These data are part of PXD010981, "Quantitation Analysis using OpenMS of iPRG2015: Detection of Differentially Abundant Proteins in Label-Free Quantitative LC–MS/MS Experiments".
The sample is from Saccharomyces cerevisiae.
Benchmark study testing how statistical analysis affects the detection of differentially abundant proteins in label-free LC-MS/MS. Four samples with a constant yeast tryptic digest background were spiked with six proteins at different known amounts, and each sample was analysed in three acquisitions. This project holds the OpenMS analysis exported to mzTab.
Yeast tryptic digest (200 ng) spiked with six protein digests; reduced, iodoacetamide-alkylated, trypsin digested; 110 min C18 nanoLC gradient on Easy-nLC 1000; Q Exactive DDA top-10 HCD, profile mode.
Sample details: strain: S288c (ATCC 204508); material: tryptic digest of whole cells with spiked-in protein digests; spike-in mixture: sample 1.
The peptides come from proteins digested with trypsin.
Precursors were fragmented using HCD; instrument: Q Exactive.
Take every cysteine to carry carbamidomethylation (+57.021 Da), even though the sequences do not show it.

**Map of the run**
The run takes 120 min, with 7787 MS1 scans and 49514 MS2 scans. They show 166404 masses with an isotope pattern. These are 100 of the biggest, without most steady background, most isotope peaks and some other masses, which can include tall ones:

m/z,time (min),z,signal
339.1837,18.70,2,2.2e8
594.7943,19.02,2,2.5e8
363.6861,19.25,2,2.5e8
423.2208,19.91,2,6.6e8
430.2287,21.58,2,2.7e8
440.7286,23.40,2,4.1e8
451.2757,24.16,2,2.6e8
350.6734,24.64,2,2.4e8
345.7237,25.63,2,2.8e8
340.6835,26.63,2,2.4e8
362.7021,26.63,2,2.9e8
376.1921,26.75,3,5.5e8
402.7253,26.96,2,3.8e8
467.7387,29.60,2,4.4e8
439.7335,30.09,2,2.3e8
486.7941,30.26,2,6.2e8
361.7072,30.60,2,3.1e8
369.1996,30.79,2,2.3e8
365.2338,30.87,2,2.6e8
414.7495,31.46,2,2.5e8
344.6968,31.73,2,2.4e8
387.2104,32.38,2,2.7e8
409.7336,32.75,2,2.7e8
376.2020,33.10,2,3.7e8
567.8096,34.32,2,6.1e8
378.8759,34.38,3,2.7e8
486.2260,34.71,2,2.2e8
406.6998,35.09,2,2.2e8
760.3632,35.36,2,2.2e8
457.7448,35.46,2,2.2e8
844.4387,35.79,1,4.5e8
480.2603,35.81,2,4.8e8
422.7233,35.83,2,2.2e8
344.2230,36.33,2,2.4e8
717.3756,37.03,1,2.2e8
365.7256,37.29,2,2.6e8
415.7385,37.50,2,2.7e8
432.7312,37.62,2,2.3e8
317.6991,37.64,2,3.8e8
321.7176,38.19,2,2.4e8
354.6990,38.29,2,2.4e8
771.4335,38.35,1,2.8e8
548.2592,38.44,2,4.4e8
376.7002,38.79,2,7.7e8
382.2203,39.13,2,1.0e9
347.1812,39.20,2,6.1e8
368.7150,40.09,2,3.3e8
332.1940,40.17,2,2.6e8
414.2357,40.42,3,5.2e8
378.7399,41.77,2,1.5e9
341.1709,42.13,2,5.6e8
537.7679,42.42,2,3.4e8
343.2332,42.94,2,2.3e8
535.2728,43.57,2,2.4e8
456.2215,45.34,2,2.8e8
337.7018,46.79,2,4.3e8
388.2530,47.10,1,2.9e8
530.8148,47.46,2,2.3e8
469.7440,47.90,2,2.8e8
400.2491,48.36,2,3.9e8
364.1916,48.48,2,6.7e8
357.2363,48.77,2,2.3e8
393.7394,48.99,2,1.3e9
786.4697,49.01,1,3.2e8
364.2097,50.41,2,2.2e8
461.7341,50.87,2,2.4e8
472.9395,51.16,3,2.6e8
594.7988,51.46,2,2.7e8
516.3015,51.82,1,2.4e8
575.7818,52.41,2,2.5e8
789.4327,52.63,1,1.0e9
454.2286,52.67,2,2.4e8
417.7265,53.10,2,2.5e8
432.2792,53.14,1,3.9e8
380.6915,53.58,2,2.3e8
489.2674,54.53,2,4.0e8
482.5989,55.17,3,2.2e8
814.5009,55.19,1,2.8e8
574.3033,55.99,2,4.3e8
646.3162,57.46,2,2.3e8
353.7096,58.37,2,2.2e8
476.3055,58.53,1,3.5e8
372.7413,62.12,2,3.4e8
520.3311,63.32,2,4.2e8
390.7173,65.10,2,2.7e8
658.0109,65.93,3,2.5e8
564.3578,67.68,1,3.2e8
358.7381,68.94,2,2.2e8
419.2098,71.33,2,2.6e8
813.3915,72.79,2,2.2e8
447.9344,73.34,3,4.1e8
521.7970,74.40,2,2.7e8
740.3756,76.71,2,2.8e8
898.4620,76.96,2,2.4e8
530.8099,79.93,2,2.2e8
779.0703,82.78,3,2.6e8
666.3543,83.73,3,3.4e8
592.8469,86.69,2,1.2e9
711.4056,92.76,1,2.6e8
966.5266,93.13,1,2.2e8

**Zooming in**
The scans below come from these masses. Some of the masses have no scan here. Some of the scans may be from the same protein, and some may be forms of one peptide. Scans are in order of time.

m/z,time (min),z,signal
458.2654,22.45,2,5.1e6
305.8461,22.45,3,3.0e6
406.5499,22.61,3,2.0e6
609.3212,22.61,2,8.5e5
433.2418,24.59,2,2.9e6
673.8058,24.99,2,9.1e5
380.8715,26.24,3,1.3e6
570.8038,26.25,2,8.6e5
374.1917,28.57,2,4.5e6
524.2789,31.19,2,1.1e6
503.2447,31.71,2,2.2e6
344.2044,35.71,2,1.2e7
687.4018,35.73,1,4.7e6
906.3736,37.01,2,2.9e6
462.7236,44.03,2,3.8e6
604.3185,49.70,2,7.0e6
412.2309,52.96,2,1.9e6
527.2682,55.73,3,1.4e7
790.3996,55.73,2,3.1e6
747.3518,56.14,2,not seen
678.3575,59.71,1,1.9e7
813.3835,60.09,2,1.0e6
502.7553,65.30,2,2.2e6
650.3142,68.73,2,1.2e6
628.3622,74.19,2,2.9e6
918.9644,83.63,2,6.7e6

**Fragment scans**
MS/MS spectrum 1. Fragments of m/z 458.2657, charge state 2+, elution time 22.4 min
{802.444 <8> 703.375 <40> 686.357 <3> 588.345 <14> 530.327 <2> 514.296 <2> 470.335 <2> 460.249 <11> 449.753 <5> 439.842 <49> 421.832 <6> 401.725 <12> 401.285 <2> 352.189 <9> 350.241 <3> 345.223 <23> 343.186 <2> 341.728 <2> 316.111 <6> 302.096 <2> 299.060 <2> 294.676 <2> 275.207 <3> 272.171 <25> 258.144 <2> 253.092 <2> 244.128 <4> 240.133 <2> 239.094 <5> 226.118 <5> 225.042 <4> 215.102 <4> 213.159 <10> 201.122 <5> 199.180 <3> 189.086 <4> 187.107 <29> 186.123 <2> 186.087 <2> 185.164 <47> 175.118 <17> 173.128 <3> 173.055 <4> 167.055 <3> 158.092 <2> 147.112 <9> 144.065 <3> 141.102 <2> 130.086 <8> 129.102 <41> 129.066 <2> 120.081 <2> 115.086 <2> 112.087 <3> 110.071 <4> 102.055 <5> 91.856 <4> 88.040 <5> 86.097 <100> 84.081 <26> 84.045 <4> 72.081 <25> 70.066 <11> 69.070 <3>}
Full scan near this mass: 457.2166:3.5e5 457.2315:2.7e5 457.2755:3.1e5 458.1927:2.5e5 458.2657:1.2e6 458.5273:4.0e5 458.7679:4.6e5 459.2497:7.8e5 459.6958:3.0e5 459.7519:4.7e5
Fragment ions:
* 175.118 = y1
* 345.223 = y3
* 460.249 = y4
* 588.345 = y5
* 294.676 = y5^2
* 703.375 = y6
* 352.189 = y6^2
* 802.444 = y7
* 401.725 = y7^2
* 213.159 = b2
* 158.092 = y1-NH3
* 343.186 = y6-H2O^2
* 185.164 = a2
* 449.753 = parent-NH3^2
* 173.055 = internal DG
* 187.107 = internal VD-CO
* 215.102 = internal VD
* 244.128 = internal DK
* 72.081 = imm(V)
* 84.081 = imm(K-NH3)
* 86.097 = imm(L/I)
* 88.040 = imm(D)
* 112.087 = imm(R-NH3)
Best match: IVDKDGIR
Match confidence: 99%

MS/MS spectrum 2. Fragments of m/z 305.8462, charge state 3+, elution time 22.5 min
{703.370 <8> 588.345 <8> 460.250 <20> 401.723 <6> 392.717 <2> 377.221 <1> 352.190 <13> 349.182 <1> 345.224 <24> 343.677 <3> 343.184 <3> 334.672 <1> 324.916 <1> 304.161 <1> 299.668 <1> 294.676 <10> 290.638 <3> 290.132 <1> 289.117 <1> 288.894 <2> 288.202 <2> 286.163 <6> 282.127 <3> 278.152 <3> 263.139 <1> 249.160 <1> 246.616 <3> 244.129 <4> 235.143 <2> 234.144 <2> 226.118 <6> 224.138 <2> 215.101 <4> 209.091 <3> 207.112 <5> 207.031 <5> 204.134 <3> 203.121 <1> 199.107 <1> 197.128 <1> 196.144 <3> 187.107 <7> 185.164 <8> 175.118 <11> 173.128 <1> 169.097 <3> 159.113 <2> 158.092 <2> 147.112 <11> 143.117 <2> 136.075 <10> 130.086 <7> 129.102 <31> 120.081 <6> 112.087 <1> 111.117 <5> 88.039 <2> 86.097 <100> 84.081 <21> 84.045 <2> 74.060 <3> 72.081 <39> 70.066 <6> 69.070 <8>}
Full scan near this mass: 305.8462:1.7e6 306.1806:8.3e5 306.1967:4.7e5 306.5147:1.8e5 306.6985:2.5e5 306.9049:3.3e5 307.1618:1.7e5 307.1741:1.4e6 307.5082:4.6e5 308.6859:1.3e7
Same neutral mass as scan 1, at another charge and at about the same time. Recurring here: scan 1's y1, y3, y4, y5, y5^2, y6, y6^2 and y7^2.
Fragment ions:
* 175.118 = y1
* 288.202 = y2
* 345.224 = y3
* 460.250 = y4
* 588.345 = y5
* 294.676 = y5^2
* 703.370 = y6
* 352.190 = y6^2
* 401.723 = y7^2
* 158.092 = y1-NH3
* 343.184 = y6-H2O^2
* 343.677 = y6-NH3^2
* 392.717 = y7-H2O^2
* 185.164 = a2
* 187.107 = internal VD-CO
* 215.101 = internal VD
* 244.129 = internal DK
* 72.081 = imm(V)
* 84.081 = imm(K-NH3)
* 86.097 = imm(L/I)
* 88.039 = imm(D)
* 112.087 = imm(R-NH3)
Best match: IVDKDGIR
Match confidence: 99%

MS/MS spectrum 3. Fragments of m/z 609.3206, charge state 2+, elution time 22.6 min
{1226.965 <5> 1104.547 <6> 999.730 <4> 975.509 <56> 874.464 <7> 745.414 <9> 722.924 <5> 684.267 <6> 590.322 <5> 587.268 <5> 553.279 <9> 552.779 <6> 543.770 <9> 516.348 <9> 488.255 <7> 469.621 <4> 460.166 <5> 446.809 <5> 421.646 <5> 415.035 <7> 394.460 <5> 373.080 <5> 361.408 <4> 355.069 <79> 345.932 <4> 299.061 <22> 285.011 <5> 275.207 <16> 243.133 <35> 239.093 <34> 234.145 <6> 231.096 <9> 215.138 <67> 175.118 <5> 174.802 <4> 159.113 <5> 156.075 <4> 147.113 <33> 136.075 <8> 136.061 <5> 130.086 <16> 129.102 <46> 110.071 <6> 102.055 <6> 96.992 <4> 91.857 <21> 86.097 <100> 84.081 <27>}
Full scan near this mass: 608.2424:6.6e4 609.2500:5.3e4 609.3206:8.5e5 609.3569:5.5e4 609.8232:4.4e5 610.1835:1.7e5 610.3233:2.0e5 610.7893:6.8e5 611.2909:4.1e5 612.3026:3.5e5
Fragment ions:
* 147.113 = y1
* 275.207 = y2
* 516.348 = y4
* 745.414 = y6
* 874.464 = y7
* 975.509 = y8
* 488.255 = y8^2
* 1104.547 = y9
* 552.779 = y9^2
* 243.133 = b2
* 587.268 = b5
* 129.102 = y1-H2O
* 130.086 = y1-NH3
* 543.770 = y9-H2O^2
* 215.138 = a2
* 231.096 = internal ET
* 460.166 = internal TEND
* 84.081 = imm(K-NH3)
* 86.097 = imm(L/I)
* 102.055 = imm(E)
Best match: IETENDQLKK
Match confidence: 99%

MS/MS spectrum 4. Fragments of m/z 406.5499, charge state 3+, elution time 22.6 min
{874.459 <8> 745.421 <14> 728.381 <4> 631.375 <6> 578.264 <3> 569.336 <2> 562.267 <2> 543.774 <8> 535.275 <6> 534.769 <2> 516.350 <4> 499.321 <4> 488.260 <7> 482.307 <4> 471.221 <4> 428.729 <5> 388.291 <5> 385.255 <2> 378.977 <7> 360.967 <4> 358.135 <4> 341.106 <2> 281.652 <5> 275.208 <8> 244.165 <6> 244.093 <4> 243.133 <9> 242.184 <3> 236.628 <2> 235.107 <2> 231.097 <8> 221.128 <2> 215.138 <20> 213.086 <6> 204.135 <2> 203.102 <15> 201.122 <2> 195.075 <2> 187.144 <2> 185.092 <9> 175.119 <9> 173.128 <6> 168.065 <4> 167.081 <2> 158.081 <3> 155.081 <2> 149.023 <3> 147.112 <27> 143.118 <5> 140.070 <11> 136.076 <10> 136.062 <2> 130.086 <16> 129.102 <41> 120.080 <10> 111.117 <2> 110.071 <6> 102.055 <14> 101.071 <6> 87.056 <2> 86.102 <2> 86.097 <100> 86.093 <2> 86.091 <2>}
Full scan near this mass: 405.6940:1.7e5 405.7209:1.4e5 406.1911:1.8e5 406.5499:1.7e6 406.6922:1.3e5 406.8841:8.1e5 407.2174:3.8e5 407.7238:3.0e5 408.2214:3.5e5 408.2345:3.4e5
Same neutral mass as scan 3, at another charge and at about the same time. Shared peaks include scan 3's b2, y1, y2, y4, y6, y7 and y8^2.
Fragment ions:
* 147.112 = y1
* 275.208 = y2
* 388.291 = y3
* 516.350 = y4
* 631.375 = y5
* 745.421 = y6
* 874.459 = y7
* 488.260 = y8^2
* 243.133 = b2
* 129.102 = y1-H2O
* 130.086 = y1-NH3
* 499.321 = y4-NH3
* 428.729 = y7-H2O^2
* 543.774 = y9-H2O^2
* 215.138 = a2
* 203.102 = internal ET-CO
* 213.086 = internal ET-H2O
* 231.097 = internal ET
* 242.184 = internal LK
* 244.093 = internal EN
* 358.135 = internal NDQ
* 471.221 = internal NDQL
* 86.097 = imm(L/I)
* 87.056 = imm(N)
* 101.071 = imm(Q)
* 102.055 = imm(E)
Best match: IETENDQLKK
Match confidence: 99%

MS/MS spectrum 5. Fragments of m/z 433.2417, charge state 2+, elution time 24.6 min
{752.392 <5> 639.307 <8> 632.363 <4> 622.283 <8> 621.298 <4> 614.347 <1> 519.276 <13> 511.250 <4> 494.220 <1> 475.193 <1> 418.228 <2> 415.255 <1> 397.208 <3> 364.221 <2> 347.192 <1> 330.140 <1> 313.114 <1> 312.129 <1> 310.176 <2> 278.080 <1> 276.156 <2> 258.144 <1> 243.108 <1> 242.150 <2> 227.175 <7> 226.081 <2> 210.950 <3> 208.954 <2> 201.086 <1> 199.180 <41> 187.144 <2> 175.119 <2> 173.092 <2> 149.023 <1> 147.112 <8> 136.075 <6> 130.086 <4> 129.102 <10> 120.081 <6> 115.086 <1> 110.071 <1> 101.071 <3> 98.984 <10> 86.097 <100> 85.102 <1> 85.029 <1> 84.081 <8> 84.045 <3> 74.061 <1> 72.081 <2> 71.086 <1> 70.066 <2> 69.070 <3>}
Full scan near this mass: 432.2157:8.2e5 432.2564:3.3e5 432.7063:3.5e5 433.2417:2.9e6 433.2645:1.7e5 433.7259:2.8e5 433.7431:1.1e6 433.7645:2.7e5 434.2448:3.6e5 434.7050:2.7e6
Fragment ions:
* 147.112 = y1
* 310.176 = y2
* 397.208 = y3
* 511.250 = y4
* 639.307 = y5
* 752.392 = y6
* 227.175 = b2
* 129.102 = y1-H2O
* 130.086 = y1-NH3
* 494.220 = y4-NH3
* 621.298 = y5-H2O
* 622.283 = y5-NH3
* 199.180 = a2
* 242.150 = internal IQ
* 243.108 = internal QN
* 312.129 = internal QNS-H2O
* 330.140 = internal QNS
* 84.045 = imm(Q-NH3)
* 84.081 = imm(K-NH3)
* 86.097 = imm(L/I)
* 101.071 = imm(Q)
* 136.075 = imm(Y)
Best match: IIQNSYK
Match confidence: 99%

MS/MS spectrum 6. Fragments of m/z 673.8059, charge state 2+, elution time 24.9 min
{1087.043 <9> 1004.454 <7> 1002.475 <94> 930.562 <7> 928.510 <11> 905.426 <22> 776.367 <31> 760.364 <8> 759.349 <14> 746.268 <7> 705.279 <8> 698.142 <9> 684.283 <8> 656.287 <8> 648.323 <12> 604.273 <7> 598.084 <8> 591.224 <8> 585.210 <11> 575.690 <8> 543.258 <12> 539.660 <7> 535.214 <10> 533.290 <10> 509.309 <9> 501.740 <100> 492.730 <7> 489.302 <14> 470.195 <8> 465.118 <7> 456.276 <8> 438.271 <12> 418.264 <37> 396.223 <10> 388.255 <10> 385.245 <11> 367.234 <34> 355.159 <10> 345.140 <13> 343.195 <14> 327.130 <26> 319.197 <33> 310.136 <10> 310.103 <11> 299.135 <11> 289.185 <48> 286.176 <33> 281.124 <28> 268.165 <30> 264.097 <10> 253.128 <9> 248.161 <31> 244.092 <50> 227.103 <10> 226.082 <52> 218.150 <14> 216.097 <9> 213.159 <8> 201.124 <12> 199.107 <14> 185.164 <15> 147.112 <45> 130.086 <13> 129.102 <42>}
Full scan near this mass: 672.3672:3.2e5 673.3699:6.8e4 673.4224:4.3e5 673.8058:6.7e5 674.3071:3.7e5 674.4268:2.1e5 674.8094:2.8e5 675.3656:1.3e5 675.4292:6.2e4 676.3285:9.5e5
Fragment ions:
* 147.112 = y1
* 248.161 = y2
* 319.197 = y3
* 418.264 = y4
* 533.290 = y5
* 648.323 = y6
* 776.367 = y7
* 905.426 = y8
* 1002.475 = y9
* 501.740 = y9^2
* 244.092 = b2
* 345.140 = b3
* 129.102 = y1-H2O
* 130.086 = y1-NH3
* 759.349 = y7-NH3
* 492.730 = y9-H2O^2
* 543.258 = y10-H2O^2
* 226.082 = b2-H2O
* 327.130 = b3-H2O
* 216.097 = a2
* 199.107 = internal TP
* 227.103 = internal PE
* 355.159 = internal PEQ
* 684.283 = internal PEQDDV
Best match: ENTPEQDDVATK
Match confidence: 99%

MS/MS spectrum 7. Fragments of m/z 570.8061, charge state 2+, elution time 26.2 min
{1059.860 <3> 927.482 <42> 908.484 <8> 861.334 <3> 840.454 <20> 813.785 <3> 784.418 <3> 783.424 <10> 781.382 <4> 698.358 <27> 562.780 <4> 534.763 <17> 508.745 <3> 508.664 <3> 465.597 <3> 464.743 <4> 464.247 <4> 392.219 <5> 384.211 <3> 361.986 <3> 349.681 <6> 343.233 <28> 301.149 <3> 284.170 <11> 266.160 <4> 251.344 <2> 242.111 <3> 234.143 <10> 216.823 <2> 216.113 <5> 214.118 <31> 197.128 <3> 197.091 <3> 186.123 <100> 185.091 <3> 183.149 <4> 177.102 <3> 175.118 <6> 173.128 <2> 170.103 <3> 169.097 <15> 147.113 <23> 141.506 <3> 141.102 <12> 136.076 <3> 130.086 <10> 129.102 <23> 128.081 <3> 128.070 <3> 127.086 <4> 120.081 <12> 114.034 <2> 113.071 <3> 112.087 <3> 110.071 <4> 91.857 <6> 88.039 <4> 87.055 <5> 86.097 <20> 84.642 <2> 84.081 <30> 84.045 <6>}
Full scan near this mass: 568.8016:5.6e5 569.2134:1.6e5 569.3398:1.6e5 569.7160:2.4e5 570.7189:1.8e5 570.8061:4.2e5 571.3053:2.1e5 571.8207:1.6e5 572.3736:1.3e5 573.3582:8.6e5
Fragment ions:
* 147.113 = y1
* 284.170 = y2
* 783.424 = y7
* 392.219 = y7^2
* 840.454 = y8
* 927.482 = y9
* 464.247 = y9^2
* 214.118 = b2
* 301.149 = b3
* 129.102 = y1-H2O
* 130.086 = y1-NH3
* 266.160 = y2-H2O
* 197.091 = b2-NH3
* 87.055 = a1
* 186.123 = a2
* 185.091 = internal PS
* 242.111 = internal SGP
* 84.081 = imm(K-NH3)
* 86.097 = imm(L/I)
* 110.071 = imm(H)
Best match: NVSGPSTTLHK
Match confidence: 90%

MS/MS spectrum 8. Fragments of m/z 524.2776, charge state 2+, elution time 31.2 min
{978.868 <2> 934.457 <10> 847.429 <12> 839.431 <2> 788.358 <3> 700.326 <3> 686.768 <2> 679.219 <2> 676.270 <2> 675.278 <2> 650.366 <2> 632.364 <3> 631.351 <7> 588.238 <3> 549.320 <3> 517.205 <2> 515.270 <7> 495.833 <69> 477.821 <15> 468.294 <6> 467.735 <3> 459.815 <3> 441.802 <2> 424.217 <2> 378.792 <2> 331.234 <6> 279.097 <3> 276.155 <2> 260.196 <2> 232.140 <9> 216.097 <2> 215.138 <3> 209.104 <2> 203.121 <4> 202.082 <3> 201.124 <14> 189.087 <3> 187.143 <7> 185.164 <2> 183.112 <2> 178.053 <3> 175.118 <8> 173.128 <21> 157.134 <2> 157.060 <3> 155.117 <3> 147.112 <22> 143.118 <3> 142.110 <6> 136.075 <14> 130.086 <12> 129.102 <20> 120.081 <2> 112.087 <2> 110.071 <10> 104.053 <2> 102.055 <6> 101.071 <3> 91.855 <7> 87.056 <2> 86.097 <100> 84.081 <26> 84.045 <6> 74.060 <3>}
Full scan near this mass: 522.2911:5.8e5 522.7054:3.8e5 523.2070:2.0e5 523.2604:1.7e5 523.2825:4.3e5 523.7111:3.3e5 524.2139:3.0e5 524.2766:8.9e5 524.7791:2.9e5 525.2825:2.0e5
Fragment ions:
* 147.112 = y1
* 260.196 = y2
* 331.234 = y3
* 468.294 = y4
* 631.351 = y5
* 847.429 = y7
* 424.217 = y7^2
* 934.457 = y8
* 467.735 = y8^2
* 201.124 = b2
* 788.358 = b7
* 129.102 = y1-H2O
* 130.086 = y1-NH3
* 183.112 = b2-H2O
* 173.128 = a2
* 515.270 = parent-H2O^2
* 209.104 = internal HA
* 517.205 = internal SEYH
* 84.045 = imm(E-H2O)
* 84.081 = imm(K-NH3)
* 86.097 = imm(L/I)
* 102.055 = imm(E)
* 110.071 = imm(H)
* 136.075 = imm(Y)
Best match: LSSEYHALK
Match confidence: 99%

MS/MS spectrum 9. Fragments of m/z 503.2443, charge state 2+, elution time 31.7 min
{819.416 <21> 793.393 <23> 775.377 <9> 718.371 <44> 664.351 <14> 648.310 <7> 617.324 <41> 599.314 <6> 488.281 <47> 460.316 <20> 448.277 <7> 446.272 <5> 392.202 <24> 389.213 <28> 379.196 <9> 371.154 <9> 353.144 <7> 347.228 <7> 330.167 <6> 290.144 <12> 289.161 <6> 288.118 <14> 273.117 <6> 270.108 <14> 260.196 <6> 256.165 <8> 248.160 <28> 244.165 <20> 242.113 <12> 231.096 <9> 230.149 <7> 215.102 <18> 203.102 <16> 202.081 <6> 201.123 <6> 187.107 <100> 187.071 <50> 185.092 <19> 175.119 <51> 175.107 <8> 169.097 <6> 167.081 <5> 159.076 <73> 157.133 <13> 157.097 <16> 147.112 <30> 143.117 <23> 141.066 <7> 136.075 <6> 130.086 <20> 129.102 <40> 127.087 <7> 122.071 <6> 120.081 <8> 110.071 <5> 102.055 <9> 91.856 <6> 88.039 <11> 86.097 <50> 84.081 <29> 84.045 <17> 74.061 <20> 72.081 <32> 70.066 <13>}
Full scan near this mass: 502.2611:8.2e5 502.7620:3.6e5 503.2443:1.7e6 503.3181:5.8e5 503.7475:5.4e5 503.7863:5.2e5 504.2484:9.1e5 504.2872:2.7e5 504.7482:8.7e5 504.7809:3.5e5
Fragment ions:
* 175.119 = y1
* 290.144 = y2
* 389.213 = y3
* 488.281 = y4
* 617.324 = y5
* 718.371 = y6
* 819.416 = y7
* 187.071 = b2
* 288.118 = b3
* 273.117 = y2-NH3
* 599.314 = y5-H2O
* 270.108 = b3-H2O
* 371.154 = b4-H2O
* 88.039 = a1
* 159.076 = a2
* 330.167 = internal TEV
* 72.081 = imm(V)
* 74.061 = imm(T)
* 84.045 = imm(E-H2O)
* 102.055 = imm(E)
Best match: DATTEVVDR
Match confidence: 99%

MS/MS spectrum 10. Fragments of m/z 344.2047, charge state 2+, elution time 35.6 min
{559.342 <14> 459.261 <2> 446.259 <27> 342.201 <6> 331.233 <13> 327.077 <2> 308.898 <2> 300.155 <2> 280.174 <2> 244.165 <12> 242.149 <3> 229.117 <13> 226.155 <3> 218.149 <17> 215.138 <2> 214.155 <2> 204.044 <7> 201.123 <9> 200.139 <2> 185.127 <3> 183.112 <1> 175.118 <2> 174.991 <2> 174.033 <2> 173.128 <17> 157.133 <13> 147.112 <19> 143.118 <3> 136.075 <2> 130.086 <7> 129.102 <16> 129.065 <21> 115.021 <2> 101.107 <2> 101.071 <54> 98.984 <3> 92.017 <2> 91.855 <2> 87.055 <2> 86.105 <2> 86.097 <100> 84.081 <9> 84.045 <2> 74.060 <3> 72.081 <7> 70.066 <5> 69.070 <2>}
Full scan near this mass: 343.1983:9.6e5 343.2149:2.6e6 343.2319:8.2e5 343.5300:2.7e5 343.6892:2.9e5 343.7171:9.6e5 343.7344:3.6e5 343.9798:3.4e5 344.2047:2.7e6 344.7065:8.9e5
Fragment ions:
* 147.112 = y1
* 218.149 = y2
* 331.233 = y3
* 446.259 = y4
* 559.342 = y5
* 280.174 = y5^2
* 129.065 = b2
* 242.149 = b3
* 129.102 = y1-H2O
* 130.086 = y1-NH3
* 200.139 = y2-H2O
* 201.123 = y2-NH3
* 101.071 = a2
* 214.155 = a3
* 157.133 = internal AI-CO
* 185.127 = internal AI
* 229.117 = internal ID
* 300.155 = internal AID
* 342.201 = internal IDL
* 84.081 = imm(K-NH3)
* 86.097 = imm(L/I)
* 101.107 = imm(K)
Best match: GAIDLAK
Match confidence: 99%

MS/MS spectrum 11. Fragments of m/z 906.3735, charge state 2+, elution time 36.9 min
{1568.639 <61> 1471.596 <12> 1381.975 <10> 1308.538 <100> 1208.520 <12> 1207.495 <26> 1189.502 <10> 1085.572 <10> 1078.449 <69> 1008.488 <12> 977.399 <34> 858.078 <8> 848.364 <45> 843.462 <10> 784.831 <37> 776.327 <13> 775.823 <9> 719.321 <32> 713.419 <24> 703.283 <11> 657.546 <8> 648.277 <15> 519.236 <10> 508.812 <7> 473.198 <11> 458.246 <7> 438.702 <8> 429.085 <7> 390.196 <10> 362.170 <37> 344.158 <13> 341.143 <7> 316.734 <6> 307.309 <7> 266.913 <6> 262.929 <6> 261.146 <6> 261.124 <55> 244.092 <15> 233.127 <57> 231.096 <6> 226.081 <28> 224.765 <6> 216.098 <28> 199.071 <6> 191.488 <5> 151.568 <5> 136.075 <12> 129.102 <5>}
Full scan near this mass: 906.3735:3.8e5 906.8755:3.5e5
Fragment ions:
* 390.196 = y3
* 519.236 = y4
* 648.277 = y5
* 719.321 = y6
* 848.364 = y7
* 977.399 = y8
* 1078.449 = y9
* 1207.495 = y10
* 1308.538 = y11
* 1471.596 = y12
* 1568.639 = y13
* 784.831 = y13^2
* 244.092 = b2
* 341.143 = b3
* 129.102 = y1-H2O
* 775.823 = y13-H2O^2
* 776.327 = y13-NH3^2
* 226.081 = b2-H2O
* 216.098 = a2
* 231.096 = internal TE
* 233.127 = internal PY-CO
* 261.124 = internal PY
* 344.158 = internal PYT-H2O
* 362.170 = internal PYT
* 136.075 = imm(Y)
Best match: NEPYTETEEAEENEK
Match confidence: 99%

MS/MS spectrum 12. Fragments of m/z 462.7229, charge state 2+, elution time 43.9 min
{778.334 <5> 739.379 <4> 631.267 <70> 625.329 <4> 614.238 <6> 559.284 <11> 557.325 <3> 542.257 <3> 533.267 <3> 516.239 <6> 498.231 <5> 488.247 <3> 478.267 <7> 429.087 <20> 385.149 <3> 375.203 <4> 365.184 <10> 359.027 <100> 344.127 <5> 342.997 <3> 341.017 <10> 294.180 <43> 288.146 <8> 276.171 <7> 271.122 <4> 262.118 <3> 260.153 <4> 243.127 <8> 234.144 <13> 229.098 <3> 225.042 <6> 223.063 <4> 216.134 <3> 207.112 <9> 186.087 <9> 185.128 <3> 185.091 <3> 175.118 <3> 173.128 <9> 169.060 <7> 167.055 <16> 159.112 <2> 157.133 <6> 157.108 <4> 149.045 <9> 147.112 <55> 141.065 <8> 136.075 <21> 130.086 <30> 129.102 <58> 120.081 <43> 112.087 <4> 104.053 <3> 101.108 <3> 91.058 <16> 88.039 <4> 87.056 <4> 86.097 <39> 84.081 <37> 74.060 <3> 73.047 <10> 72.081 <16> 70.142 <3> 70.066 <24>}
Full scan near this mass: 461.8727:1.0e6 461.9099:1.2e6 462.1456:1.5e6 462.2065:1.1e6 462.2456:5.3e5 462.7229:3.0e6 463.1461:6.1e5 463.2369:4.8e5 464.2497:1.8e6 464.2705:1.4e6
Fragment ions:
* 147.112 = y1
* 294.180 = y2
* 288.146 = b2
* 516.239 = b4
* 631.267 = b5
* 778.334 = b6
* 129.102 = y1-H2O
* 130.086 = y1-NH3
* 276.171 = y2-H2O
* 271.122 = b2-NH3
* 498.231 = b4-H2O
* 614.238 = b5-NH3
* 260.153 = a2
* 488.247 = a4
* 344.127 = internal PMD
* 70.066 = imm(P)
* 84.081 = imm(K-NH3)
* 88.039 = imm(D)
* 101.108 = imm(K)
* 104.053 = imm(M)
* 112.087 = imm(R-NH3)
* 120.081 = imm(F)
Best match: RMPMDFK
Match confidence: 70%

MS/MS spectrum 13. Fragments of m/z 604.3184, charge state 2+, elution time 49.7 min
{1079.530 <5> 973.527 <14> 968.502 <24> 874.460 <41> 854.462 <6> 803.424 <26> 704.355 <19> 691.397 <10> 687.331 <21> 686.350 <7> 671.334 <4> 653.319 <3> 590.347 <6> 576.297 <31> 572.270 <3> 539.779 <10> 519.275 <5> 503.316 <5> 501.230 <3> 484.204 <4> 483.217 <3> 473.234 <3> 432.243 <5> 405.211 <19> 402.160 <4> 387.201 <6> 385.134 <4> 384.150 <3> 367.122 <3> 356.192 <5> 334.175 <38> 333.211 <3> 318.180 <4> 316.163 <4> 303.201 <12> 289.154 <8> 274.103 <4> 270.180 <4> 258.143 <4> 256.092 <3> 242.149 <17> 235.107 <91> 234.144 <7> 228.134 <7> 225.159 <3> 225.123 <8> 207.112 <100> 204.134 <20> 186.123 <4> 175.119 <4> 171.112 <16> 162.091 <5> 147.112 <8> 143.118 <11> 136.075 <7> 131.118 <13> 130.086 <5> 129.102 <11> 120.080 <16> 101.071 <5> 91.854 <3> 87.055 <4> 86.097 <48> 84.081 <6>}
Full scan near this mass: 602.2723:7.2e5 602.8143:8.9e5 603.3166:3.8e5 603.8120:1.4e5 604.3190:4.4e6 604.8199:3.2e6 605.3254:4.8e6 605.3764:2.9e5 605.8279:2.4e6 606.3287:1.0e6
Fragment ions:
* 147.112 = y1
* 204.134 = y2
* 303.201 = y3
* 432.243 = y4
* 519.275 = y5
* 576.297 = y6
* 704.355 = y7
* 803.424 = y8
* 874.460 = y9
* 973.527 = y10
* 235.107 = b2
* 334.175 = b3
* 405.211 = b4
* 129.102 = y1-H2O
* 130.086 = y1-NH3
* 186.123 = y2-H2O
* 686.350 = y7-H2O
* 687.331 = y7-NH3
* 316.163 = b3-H2O
* 387.201 = b4-H2O
* 207.112 = a2
* 143.118 = internal VA-CO
* 171.112 = internal VA
* 228.134 = internal VQ
* 256.092 = internal GSE-H2O
* 270.180 = internal VAV
* 274.103 = internal GSE
* 318.180 = internal FVA
* 356.192 = internal AVQG
* 402.160 = internal QGSE
* 84.081 = imm(K-NH3)
* 101.071 = imm(Q)
* 120.080 = imm(F)
Best match: SFVAVQGSEVGK
Match confidence: 99%

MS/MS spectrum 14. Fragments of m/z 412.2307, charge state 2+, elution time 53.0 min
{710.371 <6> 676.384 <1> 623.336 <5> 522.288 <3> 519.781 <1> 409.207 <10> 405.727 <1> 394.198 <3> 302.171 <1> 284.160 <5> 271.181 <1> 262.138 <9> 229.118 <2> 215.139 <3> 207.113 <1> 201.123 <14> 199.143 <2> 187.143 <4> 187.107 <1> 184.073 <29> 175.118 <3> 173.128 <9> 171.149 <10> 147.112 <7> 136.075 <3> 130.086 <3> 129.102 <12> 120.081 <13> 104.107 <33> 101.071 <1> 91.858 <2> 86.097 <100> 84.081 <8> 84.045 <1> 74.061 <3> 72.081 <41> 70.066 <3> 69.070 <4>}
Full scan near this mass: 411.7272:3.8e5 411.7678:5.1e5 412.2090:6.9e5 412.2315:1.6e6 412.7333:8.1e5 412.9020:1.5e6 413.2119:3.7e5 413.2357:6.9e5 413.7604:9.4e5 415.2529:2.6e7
Fragment ions:
* 147.112 = y1
* 262.138 = y2
* 409.207 = y3
* 522.288 = y4
* 623.336 = y5
* 710.371 = y6
* 201.123 = b2
* 302.171 = b3
* 129.102 = y1-H2O
* 130.086 = y1-NH3
* 284.160 = b3-H2O
* 173.128 = a2
* 187.143 = internal TI-CO
* 215.139 = internal TI
* 74.061 = imm(T)
* 84.081 = imm(K-NH3)
* 86.097 = imm(L/I)
* 120.081 = imm(F)
Best match: ISTIFDK
Match confidence: 99%

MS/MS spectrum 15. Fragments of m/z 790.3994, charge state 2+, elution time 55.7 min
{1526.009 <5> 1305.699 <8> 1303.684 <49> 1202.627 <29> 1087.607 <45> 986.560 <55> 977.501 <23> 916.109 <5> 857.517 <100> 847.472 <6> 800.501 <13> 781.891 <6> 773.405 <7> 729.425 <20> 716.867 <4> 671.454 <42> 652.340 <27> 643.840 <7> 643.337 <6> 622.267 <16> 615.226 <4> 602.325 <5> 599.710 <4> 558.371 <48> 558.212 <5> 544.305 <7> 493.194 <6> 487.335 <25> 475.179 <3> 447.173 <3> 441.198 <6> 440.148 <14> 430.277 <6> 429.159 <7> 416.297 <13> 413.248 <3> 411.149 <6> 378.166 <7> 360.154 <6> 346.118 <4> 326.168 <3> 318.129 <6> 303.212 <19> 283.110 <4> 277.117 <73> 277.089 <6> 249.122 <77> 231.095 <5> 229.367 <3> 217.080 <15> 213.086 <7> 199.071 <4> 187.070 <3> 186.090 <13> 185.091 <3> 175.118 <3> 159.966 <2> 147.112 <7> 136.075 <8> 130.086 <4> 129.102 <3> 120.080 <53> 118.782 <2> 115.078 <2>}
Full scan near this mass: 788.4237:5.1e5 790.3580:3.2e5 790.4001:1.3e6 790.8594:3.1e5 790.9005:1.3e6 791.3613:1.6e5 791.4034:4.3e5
Fragment ions:
* 147.112 = y1
* 303.212 = y2
* 416.297 = y3
* 487.335 = y4
* 558.371 = y5
* 671.454 = y6
* 800.501 = y7
* 857.517 = y8
* 986.560 = y9
* 1087.607 = y10
* 544.305 = y10^2
* 1202.627 = y11
* 1303.684 = y12
* 652.340 = y12^2
* 716.867 = y13^2
* 277.117 = b2
* 378.166 = b3
* 493.194 = b4
* 129.102 = y1-H2O
* 130.086 = y1-NH3
* 643.337 = y12-H2O^2
* 643.840 = y12-NH3^2
* 360.154 = b3-H2O
* 475.179 = b4-H2O
* 249.122 = a2
* 781.891 = parent-NH3^2
* 187.070 = internal EG
* 199.071 = internal TD-H2O
* 213.086 = internal ET-H2O
* 217.080 = internal TD
* 231.095 = internal ET
* 318.129 = internal TDT
* 447.173 = internal ETDT
* 120.080 = imm(F)
Best match: FETDTEGEIAAIRK
Match confidence: 99%

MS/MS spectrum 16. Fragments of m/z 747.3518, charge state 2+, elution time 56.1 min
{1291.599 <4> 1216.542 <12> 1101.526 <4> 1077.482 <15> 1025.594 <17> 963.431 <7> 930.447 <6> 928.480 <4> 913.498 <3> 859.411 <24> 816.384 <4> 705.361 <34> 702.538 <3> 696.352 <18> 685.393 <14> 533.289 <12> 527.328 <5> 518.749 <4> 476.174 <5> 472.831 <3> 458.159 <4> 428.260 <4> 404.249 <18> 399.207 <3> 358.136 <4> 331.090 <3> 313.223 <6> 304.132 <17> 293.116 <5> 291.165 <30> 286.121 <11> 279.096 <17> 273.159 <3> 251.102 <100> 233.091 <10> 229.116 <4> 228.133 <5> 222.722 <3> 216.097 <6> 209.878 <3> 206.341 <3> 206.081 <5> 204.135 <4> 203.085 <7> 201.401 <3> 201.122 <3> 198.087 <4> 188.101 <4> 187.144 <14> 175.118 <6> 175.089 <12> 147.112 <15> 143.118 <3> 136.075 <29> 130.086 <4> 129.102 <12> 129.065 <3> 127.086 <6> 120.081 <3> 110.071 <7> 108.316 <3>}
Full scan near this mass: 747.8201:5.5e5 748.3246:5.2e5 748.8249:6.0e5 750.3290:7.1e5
Fragment ions:
* 147.112 = y1
* 705.361 = y6
* 963.431 = y8
* 1077.482 = y9
* 1291.599 = y11
* 203.085 = b2
* 304.132 = b3
* 129.102 = y1-H2O
* 130.086 = y1-NH3
* 816.384 = y7-H2O
* 286.121 = b3-H2O
* 399.207 = b4-H2O
* 175.089 = a2
Best match: AMTLNEEPSTCLK
Match confidence: 99%

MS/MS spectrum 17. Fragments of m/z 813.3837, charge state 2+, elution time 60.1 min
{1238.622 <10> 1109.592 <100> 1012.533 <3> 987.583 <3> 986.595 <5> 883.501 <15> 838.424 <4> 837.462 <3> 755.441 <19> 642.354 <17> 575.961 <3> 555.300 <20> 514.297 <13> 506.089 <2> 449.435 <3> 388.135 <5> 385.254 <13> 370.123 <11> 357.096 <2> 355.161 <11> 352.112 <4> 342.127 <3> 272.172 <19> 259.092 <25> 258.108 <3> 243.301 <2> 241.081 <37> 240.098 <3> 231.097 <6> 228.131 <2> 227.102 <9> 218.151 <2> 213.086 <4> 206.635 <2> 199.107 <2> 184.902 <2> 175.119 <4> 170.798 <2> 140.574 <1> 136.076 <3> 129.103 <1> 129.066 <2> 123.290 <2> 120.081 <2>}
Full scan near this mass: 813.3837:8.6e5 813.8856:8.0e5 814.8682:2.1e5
Fragment ions:
* 175.119 = y1
* 272.172 = y2
* 385.254 = y3
* 514.297 = y4
* 642.354 = y5
* 755.441 = y6
* 883.501 = y7
* 1012.533 = y8
* 1109.592 = y9
* 555.300 = y9^2
* 1238.622 = y10
* 259.092 = b2
* 388.135 = b3
* 241.081 = b2-H2O
* 370.123 = b3-H2O
* 231.097 = a2
* 199.107 = internal EP-CO
* 227.102 = internal EP
* 240.098 = internal EQ-H2O
* 258.108 = internal EQ
* 355.161 = internal PEQ
Best match: EEEEPEQLQELPR
Match confidence: 99%

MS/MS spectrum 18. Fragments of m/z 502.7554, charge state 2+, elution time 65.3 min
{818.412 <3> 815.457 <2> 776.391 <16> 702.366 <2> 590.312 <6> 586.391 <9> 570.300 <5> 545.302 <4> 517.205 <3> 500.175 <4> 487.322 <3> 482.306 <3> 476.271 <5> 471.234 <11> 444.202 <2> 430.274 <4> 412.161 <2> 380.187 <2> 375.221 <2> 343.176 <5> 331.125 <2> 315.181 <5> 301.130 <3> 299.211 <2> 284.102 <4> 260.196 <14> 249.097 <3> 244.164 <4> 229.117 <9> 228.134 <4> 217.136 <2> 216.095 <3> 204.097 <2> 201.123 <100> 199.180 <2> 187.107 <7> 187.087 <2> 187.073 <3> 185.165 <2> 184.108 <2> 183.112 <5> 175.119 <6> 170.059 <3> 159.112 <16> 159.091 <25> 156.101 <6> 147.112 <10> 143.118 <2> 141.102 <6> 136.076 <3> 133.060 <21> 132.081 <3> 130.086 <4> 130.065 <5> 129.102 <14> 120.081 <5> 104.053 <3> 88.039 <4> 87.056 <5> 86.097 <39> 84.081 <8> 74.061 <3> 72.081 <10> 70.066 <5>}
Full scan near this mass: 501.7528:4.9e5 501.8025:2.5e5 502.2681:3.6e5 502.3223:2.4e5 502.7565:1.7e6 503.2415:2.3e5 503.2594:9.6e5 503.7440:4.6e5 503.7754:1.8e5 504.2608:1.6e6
Fragment ions:
* 147.112 = y1
* 260.196 = y2
* 375.221 = y3
* 476.271 = y4
* 590.312 = y5
* 776.391 = y6
* 229.117 = b2
* 129.102 = y1-H2O
* 130.086 = y1-NH3
* 380.187 = y6-NH3^2
* 88.039 = a1
* 201.123 = a2
* 216.095 = internal NT
* 301.130 = internal WN
* 331.125 = internal NTD
* 517.205 = internal WNTD
* 74.061 = imm(T)
* 84.081 = imm(K-NH3)
* 86.097 = imm(L/I)
* 87.056 = imm(N)
* 159.091 = imm(W)
Best match: DIWNTDLK
Match confidence: 99%

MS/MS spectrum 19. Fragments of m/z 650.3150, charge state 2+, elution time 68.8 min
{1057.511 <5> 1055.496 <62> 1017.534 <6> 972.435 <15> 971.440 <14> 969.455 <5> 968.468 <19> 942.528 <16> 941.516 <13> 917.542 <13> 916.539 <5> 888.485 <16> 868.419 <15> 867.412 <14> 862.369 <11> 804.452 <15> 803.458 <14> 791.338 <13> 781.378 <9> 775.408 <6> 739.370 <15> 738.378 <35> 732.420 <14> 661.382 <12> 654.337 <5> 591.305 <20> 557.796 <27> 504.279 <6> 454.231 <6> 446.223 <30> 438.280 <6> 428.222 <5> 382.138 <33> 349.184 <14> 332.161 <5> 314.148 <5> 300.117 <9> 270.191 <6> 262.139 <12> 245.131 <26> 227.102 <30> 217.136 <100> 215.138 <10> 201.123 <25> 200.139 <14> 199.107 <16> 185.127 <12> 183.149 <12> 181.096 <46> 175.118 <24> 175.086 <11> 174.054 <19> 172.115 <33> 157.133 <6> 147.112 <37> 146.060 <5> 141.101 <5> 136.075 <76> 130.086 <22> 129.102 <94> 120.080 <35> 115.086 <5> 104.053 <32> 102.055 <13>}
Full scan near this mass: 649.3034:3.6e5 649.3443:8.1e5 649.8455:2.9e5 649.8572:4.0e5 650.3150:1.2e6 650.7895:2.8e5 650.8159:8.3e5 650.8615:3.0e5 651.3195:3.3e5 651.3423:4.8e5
Fragment ions:
* 175.118 = y1
* 504.279 = y4
* 591.305 = y5
* 738.378 = y6
* 867.412 = y7
* 968.468 = y8
* 1055.496 = y9
* 245.131 = b2
* 332.161 = b3
* 314.148 = b3-H2O
* 217.136 = a2
* 102.055 = imm(E)
* 104.053 = imm(M)
* 120.080 = imm(F)
* 868.419 = y7 M+1
Best match: MLSTEFSSLER
Match confidence: 99%

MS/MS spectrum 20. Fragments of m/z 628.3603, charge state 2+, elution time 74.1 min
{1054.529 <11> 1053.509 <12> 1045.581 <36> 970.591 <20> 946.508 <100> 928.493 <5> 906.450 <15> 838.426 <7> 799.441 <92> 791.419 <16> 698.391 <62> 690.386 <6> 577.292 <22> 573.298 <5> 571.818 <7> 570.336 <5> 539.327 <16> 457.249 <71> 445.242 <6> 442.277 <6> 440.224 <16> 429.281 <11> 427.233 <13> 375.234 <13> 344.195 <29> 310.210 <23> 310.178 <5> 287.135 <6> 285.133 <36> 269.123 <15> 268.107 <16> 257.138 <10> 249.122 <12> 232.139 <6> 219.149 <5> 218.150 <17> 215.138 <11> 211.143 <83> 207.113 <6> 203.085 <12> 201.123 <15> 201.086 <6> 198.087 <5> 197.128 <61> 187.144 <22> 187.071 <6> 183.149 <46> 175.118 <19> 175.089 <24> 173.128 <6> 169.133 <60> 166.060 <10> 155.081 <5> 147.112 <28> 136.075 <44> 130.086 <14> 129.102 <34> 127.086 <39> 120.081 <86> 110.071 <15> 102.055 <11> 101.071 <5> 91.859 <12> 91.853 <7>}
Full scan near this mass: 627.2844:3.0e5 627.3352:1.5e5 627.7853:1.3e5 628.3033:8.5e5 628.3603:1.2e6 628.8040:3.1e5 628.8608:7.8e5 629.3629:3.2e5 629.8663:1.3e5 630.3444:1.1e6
Fragment ions:
* 175.118 = y1
* 232.139 = y2
* 457.249 = y4
* 570.336 = y5
* 698.391 = y7
* 799.441 = y8
* 946.508 = y9
* 1045.581 = y10
* 571.818 = y11^2
* 211.143 = b2
* 310.210 = b3
* 440.224 = y4-NH3
* 928.493 = y9-H2O
* 183.149 = a2
* 169.133 = internal PV-CO
* 197.128 = internal PV
* 249.122 = internal FT
* 344.195 = internal PVF
* 445.242 = internal PVFT
* 573.298 = internal PVFTAG
* 101.071 = imm(Q)
* 120.081 = imm(F)
Best match: LPVFTAGIPQGR
Match confidence: 99%

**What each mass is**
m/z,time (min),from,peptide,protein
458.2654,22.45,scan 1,IVDKDGIR,PRE1
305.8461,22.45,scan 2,IVDKDGIR,PRE1
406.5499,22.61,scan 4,IETENDQLKK,BBC1
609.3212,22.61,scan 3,IETENDQLKK,BBC1
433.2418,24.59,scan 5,IIQNSYK,BBC1
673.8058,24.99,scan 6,ENTPEQDDVATK,TOP2
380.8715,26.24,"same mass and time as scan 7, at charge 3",NVSGPSTTLHK,KEL1
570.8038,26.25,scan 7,NVSGPSTTLHK,KEL1
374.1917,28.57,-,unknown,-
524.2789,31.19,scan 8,LSSEYHALK,KEL1
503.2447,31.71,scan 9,DATTEVVDR,KEL1
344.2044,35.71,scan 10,GAIDLAK,ADE3
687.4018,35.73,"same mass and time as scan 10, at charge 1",GAIDLAK,ADE3
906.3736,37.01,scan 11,NEPYTETEEAEENEK,BBC1
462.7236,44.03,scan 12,RMPMDFK (uncertain),"PRE1, if the peptide is right"
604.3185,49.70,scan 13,SFVAVQGSEVGK,BBC1
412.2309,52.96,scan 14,ISTIFDK,TOP2
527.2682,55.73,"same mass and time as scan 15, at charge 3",FETDTEGEIAAIRK,ADE3
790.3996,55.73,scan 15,FETDTEGEIAAIRK,ADE3
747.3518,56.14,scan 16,AMTLNEEPSTCLK,PEP5
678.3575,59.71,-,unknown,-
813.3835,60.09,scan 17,EEEEPEQLQELPR,BBC1
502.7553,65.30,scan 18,DIWNTDLK,TOP2
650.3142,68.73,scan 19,MLSTEFSSLER,MSC6
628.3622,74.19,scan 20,LPVFTAGIPQGR,KEL1
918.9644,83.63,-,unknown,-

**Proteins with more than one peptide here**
- Scans 3, 4, 5, 11, 13 and 17: 5 peptides of Myosin tail region-interacting protein MTI1 (BBC1, P47068). These scans cover residues 62-73, 244-253, 300-314, 463-475 and 1129-1135 of its 1157 residues.
- Scans 6, 14 and 18: 3 peptides of DNA topoisomerase 2 (TOP2, P06786). These scans cover residues 1153-1160, 1296-1302 and 1312-1323 of its 1428 residues.
- Scans 7, 8, 9 and 20: 4 peptides of Kelch repeat-containing protein 1 (KEL1, P38853). These scans cover residues 92-102, 388-399, 769-777 and 1007-1015 of its 1164 residues.
- Scans 10 and 15: 2 peptides of C-1-tetrahydrofolate synthase, cytoplasmic (ADE3, P07245). These scans cover residues 771-784 and 806-812 of its 946 residues.